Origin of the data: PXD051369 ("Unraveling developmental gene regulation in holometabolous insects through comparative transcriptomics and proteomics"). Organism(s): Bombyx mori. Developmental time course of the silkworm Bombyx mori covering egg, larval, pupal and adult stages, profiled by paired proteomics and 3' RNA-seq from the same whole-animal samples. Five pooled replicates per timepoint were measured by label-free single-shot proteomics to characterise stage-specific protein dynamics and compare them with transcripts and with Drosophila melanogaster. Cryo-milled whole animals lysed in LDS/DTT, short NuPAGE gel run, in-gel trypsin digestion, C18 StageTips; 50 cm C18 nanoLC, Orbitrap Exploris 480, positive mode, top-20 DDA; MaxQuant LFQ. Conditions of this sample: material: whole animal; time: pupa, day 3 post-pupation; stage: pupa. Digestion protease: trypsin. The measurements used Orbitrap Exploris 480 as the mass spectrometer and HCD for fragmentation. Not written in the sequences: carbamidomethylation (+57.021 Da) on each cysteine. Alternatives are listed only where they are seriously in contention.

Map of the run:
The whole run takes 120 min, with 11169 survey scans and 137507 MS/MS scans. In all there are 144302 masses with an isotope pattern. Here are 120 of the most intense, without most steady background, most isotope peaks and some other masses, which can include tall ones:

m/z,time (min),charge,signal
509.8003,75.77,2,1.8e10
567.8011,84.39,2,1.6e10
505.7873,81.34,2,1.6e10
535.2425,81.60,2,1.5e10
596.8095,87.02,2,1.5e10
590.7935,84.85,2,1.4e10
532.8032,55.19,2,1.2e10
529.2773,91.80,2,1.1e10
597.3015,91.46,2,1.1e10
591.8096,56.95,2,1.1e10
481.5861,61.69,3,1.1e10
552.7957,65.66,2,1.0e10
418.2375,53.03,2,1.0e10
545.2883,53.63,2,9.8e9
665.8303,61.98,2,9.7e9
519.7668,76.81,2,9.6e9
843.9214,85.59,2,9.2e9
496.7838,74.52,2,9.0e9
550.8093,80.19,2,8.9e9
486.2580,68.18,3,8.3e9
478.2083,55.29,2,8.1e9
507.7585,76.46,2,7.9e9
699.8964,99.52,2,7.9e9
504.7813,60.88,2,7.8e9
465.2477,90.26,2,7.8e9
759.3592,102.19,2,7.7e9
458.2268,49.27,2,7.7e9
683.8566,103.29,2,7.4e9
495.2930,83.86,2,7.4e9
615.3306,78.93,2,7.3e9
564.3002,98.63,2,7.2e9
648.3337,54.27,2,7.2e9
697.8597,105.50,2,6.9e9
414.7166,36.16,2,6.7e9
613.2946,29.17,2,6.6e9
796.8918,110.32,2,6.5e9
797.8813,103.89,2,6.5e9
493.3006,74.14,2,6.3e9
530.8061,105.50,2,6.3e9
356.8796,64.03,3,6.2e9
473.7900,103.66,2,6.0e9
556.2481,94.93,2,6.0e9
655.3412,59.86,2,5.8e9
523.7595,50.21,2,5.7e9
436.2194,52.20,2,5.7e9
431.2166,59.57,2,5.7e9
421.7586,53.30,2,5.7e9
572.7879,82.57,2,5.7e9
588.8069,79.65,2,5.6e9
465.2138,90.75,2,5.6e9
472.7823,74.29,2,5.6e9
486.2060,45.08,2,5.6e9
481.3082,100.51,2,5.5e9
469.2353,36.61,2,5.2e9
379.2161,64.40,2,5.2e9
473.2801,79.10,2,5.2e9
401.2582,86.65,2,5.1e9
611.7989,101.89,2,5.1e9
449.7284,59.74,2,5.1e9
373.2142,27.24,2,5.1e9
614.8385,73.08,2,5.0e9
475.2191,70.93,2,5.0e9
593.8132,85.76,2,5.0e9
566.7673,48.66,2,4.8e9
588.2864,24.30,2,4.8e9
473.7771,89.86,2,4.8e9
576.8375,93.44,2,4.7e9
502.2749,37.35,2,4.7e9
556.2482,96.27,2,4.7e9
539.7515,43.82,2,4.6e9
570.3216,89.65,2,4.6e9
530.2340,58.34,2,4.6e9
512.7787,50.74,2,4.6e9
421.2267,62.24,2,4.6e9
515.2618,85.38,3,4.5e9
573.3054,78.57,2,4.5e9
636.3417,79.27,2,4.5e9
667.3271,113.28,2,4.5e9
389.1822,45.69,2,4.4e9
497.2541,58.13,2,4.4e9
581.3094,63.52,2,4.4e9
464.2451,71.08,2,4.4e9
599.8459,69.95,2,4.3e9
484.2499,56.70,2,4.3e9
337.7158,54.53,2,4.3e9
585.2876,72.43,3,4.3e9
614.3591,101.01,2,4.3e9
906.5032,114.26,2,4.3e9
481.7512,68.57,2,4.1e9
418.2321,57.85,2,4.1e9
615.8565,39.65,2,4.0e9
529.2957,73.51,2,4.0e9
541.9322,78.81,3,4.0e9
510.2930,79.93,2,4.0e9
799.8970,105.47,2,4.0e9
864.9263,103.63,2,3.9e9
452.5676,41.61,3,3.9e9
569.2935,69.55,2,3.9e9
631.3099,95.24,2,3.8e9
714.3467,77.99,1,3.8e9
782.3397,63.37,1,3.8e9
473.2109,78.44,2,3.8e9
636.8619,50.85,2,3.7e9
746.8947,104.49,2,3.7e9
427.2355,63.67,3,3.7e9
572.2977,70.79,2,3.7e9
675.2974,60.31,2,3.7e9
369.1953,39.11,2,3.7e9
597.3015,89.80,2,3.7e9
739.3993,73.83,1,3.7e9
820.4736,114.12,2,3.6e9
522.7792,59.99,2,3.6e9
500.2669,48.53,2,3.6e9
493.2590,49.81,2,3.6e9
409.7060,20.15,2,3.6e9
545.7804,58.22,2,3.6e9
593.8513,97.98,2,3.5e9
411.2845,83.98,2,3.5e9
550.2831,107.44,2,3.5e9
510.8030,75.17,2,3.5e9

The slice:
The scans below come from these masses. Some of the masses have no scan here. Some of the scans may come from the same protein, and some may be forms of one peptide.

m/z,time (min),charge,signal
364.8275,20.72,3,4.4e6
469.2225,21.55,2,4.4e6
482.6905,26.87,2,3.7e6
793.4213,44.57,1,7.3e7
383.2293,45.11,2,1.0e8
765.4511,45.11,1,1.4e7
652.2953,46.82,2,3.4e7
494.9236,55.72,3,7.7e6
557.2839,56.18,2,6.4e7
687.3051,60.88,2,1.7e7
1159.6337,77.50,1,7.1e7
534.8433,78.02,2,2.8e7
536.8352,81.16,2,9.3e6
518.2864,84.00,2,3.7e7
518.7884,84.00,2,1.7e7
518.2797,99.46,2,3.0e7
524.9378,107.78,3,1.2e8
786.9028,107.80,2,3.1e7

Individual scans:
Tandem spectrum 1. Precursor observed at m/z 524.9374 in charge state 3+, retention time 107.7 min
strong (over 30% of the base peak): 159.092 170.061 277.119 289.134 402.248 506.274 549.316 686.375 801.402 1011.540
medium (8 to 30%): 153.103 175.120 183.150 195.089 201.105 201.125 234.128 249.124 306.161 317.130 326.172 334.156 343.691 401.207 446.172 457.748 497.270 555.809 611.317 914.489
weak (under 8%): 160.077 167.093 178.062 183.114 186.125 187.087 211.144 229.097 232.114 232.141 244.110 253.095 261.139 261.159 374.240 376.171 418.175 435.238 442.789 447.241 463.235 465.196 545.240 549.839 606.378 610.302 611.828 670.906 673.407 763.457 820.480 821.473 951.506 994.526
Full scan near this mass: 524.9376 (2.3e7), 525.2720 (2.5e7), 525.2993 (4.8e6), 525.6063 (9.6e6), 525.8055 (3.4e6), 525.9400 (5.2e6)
What each peak is: 175.12: y1 +R | 232.14: y2 +G | 402.25: y4 +GL | 549.32: y5 +F | 686.38: y6 +H | 343.69: y6++ | 801.40: y7 +D | 401.21: y7++ | 914.49: y8 +L | 457.75: y8++ | 1011.54: y9 +P | 506.27: y9++ | 555.81: y10++ +V | 334.16: b2 +WF | 497.27: y9-H2O++ | 306.16: a2 | 183.15: internal PL-CO | 211.14: internal PL | 249.12: internal FE-CO | 253.10: internal DH | 277.12: internal FE | 326.17: internal EVP | 463.24: internal PLDH | 610.30: internal PLDHF | 159.09: immonium W
Suggested sequence: WFEVPLDHFGLGR, probability 99%

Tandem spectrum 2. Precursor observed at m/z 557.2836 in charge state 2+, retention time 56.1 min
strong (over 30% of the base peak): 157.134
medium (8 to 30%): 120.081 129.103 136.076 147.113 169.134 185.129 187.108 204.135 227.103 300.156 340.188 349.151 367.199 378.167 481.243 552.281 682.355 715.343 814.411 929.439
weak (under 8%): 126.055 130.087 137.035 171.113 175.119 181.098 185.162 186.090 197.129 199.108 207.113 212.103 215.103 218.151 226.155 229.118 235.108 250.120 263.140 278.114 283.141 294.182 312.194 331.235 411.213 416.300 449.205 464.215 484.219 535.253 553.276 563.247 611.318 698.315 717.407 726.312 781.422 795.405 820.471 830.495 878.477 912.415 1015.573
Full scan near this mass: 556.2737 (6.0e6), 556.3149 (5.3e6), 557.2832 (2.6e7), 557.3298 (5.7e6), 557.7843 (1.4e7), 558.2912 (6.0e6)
What each peak is: 147.11: y1 +K | 204.14: y2 +G | 367.20: y3 +Y | 481.24: y4 +N | 552.28: y5 +A | 715.34: y6 +Y | 814.41: y7 +V | 929.44: y8 +D | 185.13: b2 +AI | 300.16: b3 +D | 129.10: y1-H2O | 130.09: y1-NH3 | 187.11: y2-NH3 | 464.22: y4-NH3 | 535.25: y5-NH3 | 698.32: y6-NH3 | 912.42: y8-NH3 | 157.13: a2 | 207.11: internal YA-CO | 215.10: internal DV | 229.12: internal ID | 235.11: internal YA | 250.12: internal NY-CO | 263.14: internal VY | 278.11: internal NY | 349.15: internal YAN | 378.17: internal DVY | 449.21: internal DVYA | 136.08: immonium Y
Suggested sequence: AIDVYANYGK, probability 99%

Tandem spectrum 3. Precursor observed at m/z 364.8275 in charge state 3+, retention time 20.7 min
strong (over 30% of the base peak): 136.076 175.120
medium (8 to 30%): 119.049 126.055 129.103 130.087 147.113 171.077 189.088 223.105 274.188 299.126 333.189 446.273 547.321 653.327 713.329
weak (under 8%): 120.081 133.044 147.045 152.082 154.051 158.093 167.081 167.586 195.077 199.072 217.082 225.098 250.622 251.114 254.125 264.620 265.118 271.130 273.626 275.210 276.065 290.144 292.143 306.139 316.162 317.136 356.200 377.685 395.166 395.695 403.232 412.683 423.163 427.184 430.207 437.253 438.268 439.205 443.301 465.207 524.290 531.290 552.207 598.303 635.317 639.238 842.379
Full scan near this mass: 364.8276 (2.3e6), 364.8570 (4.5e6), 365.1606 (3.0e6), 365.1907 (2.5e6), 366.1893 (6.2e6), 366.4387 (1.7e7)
What each peak is: 147.11: y1 +K | 275.21: y2 +K | 438.27: y3 +Y | 598.30: y4 +C | 713.33: y5 +D | 842.38: y6 +E | 465.21: y7++ +S | 129.10: y1-H2O | 130.09: y1-NH3 | 412.68: y6-H2O++ | 223.11: a2 | 133.04: immonium C(cam) | 136.08: immonium Y
Suggested sequence: YSEDCYKK, probability 99%

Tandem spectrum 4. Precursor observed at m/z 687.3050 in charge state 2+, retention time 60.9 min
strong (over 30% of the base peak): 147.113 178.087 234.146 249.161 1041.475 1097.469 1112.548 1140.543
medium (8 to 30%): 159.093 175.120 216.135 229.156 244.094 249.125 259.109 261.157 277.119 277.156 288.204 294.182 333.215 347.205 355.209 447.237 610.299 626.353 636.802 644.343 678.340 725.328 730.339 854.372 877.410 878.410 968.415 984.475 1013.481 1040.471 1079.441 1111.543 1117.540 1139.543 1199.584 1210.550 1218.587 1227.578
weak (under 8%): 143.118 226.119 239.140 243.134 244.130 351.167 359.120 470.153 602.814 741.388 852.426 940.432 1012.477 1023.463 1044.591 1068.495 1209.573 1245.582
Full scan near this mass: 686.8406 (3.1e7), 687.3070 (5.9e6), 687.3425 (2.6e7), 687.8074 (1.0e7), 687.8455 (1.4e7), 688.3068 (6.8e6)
What each peak is: 147.11: y1 +K | 261.16: y2 +N | 447.24: y3 +W | 610.30: y4 +Y | 725.33: y5 +D | 854.37: y6 +E | 968.42: y7 +N | 1210.55: y9 +LE | 277.16: b2 +YL | 244.13: y2-NH3 | 1079.44: y8-H2O | 249.16: a2 | 359.12: internal NED | 159.09: immonium W
Suggested sequence: YLENEDYWNK, probability 99%

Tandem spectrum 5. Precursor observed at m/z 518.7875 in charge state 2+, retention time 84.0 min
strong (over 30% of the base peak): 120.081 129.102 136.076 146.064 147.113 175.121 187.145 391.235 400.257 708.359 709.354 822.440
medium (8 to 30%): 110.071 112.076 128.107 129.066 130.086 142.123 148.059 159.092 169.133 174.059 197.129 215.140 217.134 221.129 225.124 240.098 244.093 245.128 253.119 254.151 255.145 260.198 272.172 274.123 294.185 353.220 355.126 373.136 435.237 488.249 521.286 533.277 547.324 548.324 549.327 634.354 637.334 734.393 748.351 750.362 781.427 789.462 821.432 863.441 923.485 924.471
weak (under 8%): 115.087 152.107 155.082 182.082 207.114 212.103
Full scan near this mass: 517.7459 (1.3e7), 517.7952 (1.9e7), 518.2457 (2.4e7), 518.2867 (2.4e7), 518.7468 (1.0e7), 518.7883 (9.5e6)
What each peak is: 175.12: y1 +R | 272.17: y2 +P | 435.24: y3 +Y | 548.32: y4 +L | 708.36: y5 +C | 821.43: y6 +L | 215.14: b2 +LT | 488.25: b4 +LC | 255.15: y2-NH3 | 197.13: b2-H2O | 187.15: a2 | 136.08: immonium Y | 549.33: y4 M+1 | 822.44: y6 M+1
Suggested sequence: LTLCLYPR at M+1, probability 95%

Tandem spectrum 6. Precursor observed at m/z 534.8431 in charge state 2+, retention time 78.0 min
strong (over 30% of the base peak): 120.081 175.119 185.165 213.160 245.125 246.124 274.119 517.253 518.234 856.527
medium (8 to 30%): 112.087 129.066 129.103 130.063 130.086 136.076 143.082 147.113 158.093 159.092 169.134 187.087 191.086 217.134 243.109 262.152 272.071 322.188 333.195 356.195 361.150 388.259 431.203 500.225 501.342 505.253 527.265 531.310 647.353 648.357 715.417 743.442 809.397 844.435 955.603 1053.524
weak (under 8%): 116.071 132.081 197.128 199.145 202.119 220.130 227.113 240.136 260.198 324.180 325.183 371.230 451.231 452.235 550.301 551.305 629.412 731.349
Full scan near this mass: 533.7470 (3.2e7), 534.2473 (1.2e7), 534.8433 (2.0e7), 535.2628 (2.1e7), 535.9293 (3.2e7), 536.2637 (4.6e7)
What each peak is: 147.11: y1 +K | 260.20: y2 +L | 388.26: y3 +Q | 501.34: y4 +I | 743.44: y6 +NQ | 856.53: y7 +L | 955.60: y8 +V | 213.16: b2 +IV | 129.10: y1-H2O | 130.09: y1-NH3 | 371.23: y3-NH3 | 185.17: a2 | 356.20: internal LNQ
Suggested sequence: IVLNQIQLK, probability 98%

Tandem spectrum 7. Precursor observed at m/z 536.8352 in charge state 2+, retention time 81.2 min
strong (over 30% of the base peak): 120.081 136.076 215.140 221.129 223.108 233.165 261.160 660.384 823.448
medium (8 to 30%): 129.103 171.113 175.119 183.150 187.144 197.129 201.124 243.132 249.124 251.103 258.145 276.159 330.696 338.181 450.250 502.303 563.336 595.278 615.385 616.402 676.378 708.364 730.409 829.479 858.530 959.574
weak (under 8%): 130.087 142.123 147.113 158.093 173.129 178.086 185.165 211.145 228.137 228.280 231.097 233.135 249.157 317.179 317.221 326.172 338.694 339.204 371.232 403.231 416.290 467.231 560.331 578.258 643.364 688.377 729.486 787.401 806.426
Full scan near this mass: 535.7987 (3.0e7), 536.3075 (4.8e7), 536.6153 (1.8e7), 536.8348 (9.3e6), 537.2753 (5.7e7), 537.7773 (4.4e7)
What each peak is: 147.11: y1 +K | 317.22: y3 +AV | 416.29: y4 +V | 616.40: y6 +SL | 729.49: y7 +I | 858.53: y8 +E | 959.57: y9 +T | 215.14: b2 +IT | 129.10: y1-H2O | 130.09: y1-NH3 | 197.13: b2-H2O | 326.17: b3-H2O | 187.14: a2
Suggested sequence: ITEISLVAVK, probability 90%
Probably co-isolated: EIVDLVLDR (2+, m/z 536.31): 175.12: y1 | 243.13: b2 | 403.23: y3 | 502.30: y4 | 615.39: y5 | 730.41: y6 | 829.48: y7

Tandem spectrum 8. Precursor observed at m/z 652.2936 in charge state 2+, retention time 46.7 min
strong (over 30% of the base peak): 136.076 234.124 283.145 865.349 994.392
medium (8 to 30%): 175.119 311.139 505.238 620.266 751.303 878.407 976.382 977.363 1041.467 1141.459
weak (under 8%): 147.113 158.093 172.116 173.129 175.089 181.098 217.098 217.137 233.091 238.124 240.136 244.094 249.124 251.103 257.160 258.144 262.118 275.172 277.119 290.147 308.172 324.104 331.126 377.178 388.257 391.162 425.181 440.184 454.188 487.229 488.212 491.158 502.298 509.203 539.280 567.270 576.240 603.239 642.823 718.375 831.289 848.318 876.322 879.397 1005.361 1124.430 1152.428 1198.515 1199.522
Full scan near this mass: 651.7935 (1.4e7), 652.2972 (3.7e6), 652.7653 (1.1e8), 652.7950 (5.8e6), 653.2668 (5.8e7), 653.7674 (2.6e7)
What each peak is: 147.11: y1 +K | 275.17: y2 +Q | 388.26: y3 +I | 502.30: y4 +N | 718.38: y6 +SE | 878.41: y7 +C | 1041.47: y8 +Y | 262.12: b2 +NF | 425.18: b3 +Y | 257.16: y2-H2O | 258.14: y2-NH3 | 234.12: a2 | 331.13: internal SEN | 491.16: internal CSEN | 136.08: immonium Y
Suggested sequence: NFYCSENIQK at M+1, probability 90%

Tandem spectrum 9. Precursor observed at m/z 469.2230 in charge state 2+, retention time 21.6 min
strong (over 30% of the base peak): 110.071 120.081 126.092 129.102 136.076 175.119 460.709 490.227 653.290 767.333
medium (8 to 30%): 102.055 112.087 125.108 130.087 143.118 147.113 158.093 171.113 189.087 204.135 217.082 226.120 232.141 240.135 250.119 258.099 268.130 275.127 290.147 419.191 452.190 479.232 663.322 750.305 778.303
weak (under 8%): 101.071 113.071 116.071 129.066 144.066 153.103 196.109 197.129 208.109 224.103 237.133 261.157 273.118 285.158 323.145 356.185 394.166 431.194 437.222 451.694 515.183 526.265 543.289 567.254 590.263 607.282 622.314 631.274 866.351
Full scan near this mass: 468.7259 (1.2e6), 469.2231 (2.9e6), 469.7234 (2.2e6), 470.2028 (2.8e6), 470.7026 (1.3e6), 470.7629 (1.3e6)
What each peak is: none made
Suggested sequence: unassigned

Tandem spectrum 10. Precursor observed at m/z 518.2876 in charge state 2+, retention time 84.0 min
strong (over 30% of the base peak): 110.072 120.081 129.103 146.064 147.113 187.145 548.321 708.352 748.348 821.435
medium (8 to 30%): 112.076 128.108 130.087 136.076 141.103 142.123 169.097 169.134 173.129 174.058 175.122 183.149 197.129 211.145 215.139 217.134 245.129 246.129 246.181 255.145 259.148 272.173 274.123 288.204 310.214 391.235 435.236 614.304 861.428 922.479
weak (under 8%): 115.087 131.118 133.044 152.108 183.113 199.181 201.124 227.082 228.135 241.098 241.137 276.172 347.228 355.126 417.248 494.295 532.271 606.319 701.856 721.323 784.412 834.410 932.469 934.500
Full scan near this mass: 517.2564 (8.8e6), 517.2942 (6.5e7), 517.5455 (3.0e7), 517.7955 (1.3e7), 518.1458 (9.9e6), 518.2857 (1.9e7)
What each peak is: 175.12: y1 +R | 272.17: y2 +P | 435.24: y3 +Y | 548.32: y4 +L | 708.35: y5 +C | 821.44: y6 +L | 922.48: y7 +T | 215.14: b2 +LT | 255.15: y2-NH3 | 197.13: b2-H2O | 310.21: b3-H2O | 187.15: a2 | 133.04: immonium C(cam) | 136.08: immonium Y
Suggested sequence: LTLCLYPR, probability 99%

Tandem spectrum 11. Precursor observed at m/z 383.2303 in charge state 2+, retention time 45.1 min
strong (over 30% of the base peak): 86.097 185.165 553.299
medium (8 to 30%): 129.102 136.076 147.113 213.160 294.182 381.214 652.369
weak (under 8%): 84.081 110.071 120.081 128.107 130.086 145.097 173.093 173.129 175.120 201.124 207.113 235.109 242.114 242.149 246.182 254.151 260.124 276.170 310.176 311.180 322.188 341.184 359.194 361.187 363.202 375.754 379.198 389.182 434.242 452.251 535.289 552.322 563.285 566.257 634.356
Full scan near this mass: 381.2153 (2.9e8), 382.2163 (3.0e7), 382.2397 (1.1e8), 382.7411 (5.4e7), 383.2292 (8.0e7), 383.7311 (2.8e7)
What each peak is: 147.11: y1 +K | 294.18: y2 +F | 381.21: y3 +S | 452.25: y4 +A | 553.30: y5 +T | 652.37: y6 +V | 213.16: b2 +IV | 129.10: y1-H2O | 130.09: y1-NH3 | 276.17: y2-H2O | 363.20: y3-H2O | 434.24: y4-H2O | 535.29: y5-H2O | 634.36: y6-H2O | 185.17: a2 | 145.10: internal TA-CO | 173.09: internal TA | 173.13: internal VT-CO | 201.12: internal VT | 207.11: internal SF-CO | 235.11: internal SF | 242.11: internal TAS-H2O | 260.12: internal TAS | 359.19: internal VTAS | 84.08: immonium K-NH3 | 86.10: immonium L/I | 120.08: immonium F
Suggested sequence: IVTASFK, probability 98%

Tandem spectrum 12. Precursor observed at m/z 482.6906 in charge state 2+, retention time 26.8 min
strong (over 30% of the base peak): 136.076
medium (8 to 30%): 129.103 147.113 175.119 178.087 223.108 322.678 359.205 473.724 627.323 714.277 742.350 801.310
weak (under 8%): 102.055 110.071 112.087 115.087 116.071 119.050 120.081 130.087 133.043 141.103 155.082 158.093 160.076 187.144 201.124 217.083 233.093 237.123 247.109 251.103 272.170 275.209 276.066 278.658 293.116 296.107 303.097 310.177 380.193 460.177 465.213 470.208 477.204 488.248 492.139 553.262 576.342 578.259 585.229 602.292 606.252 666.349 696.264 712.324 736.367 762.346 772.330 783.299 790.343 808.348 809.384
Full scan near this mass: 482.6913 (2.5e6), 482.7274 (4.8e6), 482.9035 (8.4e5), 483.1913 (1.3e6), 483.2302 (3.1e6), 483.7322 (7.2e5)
Against scan 3, the neutral mass is about 128.09 Da lighter. The peaks in common include that scan's y1. Shifted by that mass: scan 3's y3 to 310.18 (y2 here), y4 to 470.21 (y3 here), y6 to 714.28 (y5 here).
What each peak is: 147.11: y1 +K | 310.18: y2 +Y | 470.21: y3 +C | 714.28: y5 +ED | 801.31: y6 +S | 251.10: b2 +YS | 129.10: y1-H2O | 130.09: y1-NH3 | 696.26: y5-H2O | 783.30: y6-H2O | 233.09: b2-H2O | 223.11: a2 | 492.14: internal SEDC | 102.06: immonium E | 133.04: immonium C(cam) | 136.08: immonium Y
Suggested sequence: YSEDCYK, probability 99%

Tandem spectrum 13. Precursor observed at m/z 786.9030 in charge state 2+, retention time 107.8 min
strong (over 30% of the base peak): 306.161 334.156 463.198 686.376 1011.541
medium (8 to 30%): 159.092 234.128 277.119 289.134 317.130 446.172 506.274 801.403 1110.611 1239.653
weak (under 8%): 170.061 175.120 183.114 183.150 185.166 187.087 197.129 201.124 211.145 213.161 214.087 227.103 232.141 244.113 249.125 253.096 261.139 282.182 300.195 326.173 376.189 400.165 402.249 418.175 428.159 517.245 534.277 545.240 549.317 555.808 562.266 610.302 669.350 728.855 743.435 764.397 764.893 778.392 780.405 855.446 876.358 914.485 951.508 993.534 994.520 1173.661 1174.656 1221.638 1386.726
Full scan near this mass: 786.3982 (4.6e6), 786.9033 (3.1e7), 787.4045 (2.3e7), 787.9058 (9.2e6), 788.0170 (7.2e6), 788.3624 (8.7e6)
The same neutral mass as scan 1, at another charge and at about the same time. Recurring here: scan 1's y4, y5, y6, y7, y8, y9, y9++ and y10++.
What each peak is: 175.12: y1 +R | 232.14: y2 +G | 402.25: y4 +GL | 549.32: y5 +F | 686.38: y6 +H | 801.40: y7 +D | 914.49: y8 +L | 1011.54: y9 +P | 506.27: y9++ | 1110.61: y10 +V | 555.81: y10++ | 1239.65: y11 +E | 1386.73: y12 +F | 334.16: b2 +WF | 463.20: b3 +E | 562.27: b4 +V | 669.35: y6-NH3 | 993.53: y9-H2O | 994.52: y9-NH3 | 1221.64: y11-H2O | 306.16: a2 | 534.28: a4 | 778.39: p-NH3++ | 183.15: internal PL-CO | 197.13: internal VP | 211.15: internal PL | 249.13: internal FE-CO | 253.10: internal DH | 277.12: internal FE | 326.17: internal EVP | 376.19: internal FEV | 400.17: internal DHF | 610.30: internal PLDHF | 159.09: immonium W
Suggested sequence: WFEVPLDHFGLGR, probability 99%

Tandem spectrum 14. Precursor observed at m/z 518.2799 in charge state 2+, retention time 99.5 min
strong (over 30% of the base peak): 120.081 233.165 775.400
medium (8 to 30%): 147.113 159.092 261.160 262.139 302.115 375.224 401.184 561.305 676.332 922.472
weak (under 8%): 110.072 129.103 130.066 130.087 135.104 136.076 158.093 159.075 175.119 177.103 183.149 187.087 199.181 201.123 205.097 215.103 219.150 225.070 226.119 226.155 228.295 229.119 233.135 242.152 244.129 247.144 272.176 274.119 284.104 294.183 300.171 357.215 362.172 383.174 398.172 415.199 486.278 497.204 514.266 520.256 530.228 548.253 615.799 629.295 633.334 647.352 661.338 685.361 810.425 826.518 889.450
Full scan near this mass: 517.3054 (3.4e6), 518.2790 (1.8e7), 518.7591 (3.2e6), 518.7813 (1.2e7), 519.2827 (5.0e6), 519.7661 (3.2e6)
What each peak is: 147.11: y1 +K | 262.14: y2 +D | 375.22: y3 +I | 561.31: y4 +W | 676.33: y5 +D | 775.40: y6 +V | 922.47: y7 +F | 261.16: b2 +LF | 661.34: b5 +VDW | 889.45: b7 +ID | 129.10: y1-H2O | 130.09: y1-NH3 | 244.13: y2-H2O | 357.22: y3-H2O | 233.17: a2 | 201.12: internal ID-CO | 215.10: internal VD | 219.15: internal FV-CO | 229.12: internal ID | 247.14: internal FV | 272.18: internal WI-CO | 274.12: internal DW-CO | 300.17: internal WI | 302.12: internal DW | 362.17: internal FVD | 401.18: internal VDW | 415.20: internal DWI | 514.27: internal VDWI | 530.23: internal DWID | 548.25: internal FVDW | 120.08: immonium F | 159.09: immonium W
Suggested sequence: LFVDWIDK, probability 99%

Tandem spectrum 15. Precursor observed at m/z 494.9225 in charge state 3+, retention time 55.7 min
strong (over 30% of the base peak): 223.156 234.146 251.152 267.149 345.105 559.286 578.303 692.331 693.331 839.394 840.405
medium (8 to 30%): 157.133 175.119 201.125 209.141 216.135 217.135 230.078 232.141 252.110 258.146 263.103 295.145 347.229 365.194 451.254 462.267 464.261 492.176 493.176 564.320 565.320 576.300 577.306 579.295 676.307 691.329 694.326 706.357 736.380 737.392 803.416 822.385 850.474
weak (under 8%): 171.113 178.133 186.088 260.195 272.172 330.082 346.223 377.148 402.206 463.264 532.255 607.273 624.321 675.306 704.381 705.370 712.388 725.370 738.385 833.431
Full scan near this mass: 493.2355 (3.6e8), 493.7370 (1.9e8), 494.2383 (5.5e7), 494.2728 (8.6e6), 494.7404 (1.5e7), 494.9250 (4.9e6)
What each peak is: 175.12: y1 +R | 272.17: y2 +P | 559.29: y5 +GET | 706.36: y6 +F | 803.42: y7 +P | 402.21: y7++ | 252.11: b2 +NH | 365.19: b3 +I | 464.26: b4 +V | 578.30: b5 +N
Suggested sequence: NHIVNTPFGETPR at M+1, probability 90%

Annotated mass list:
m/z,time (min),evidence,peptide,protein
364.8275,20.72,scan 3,YSEDCYKK,Lysosomal Pro-X carboxypeptidase (A0A8R2AID8)
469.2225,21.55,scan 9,unknown,-
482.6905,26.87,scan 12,YSEDCYK,Lysosomal Pro-X carboxypeptidase (A0A8R2AID8)
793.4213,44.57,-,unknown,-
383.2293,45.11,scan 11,IVTASFK,Lysosomal Pro-X carboxypeptidase (A0A8R2AID8)
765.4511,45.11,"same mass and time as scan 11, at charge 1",IVTASFK,Lysosomal Pro-X carboxypeptidase (A0A8R2AID8)
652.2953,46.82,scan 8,NFYCSENIQK at M+1,Lysosomal Pro-X carboxypeptidase (A0A8R2AID8)
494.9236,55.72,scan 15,NHIVNTPFGETPR at M+1,Exonuclease domain-containing protein (A0A8R2AMS4)
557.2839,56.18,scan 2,AIDVYANYGK,Lysosomal Pro-X carboxypeptidase (A0A8R2AID8)
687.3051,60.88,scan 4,YLENEDYWNK,Lysosomal Pro-X carboxypeptidase (A0A8R2AID8)
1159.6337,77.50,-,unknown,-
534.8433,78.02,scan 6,IVLNQIQLK,Exonuclease domain-containing protein (A0A8R2AMS4)
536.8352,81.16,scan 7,ITEISLVAVK,Exonuclease domain-containing protein (A0A8R2AMS4)
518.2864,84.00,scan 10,LTLCLYPR,Exonuclease domain-containing protein (A0A8R2AMS4)
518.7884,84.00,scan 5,LTLCLYPR at M+1,Exonuclease domain-containing protein (A0A8R2AMS4)
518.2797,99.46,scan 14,LFVDWIDK,Exonuclease domain-containing protein (A0A8R2AMS4)
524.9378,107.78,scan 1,WFEVPLDHFGLGR,Lysosomal Pro-X carboxypeptidase (A0A8R2AID8)
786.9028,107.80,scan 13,WFEVPLDHFGLGR,Lysosomal Pro-X carboxypeptidase (A0A8R2AID8)

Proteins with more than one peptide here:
- Scans 1, 2, 3, 4, 8, 11, 12 and 13: 7 peptides of Lysosomal Pro-X carboxypeptidase (A0A8R2AID8). These scans cover residues 25-37, 45-54, 193-199, 201-210, 300-309 and 362-369 of its 471 residues.
- Scans 5, 6, 7, 10, 14 and 15: 5 peptides of Exonuclease domain-containing protein (101740678, A0A8R2AMS4). These scans cover residues 27-36, 38-50, 55-62, 187-195 and 252-259 of its 278 residues.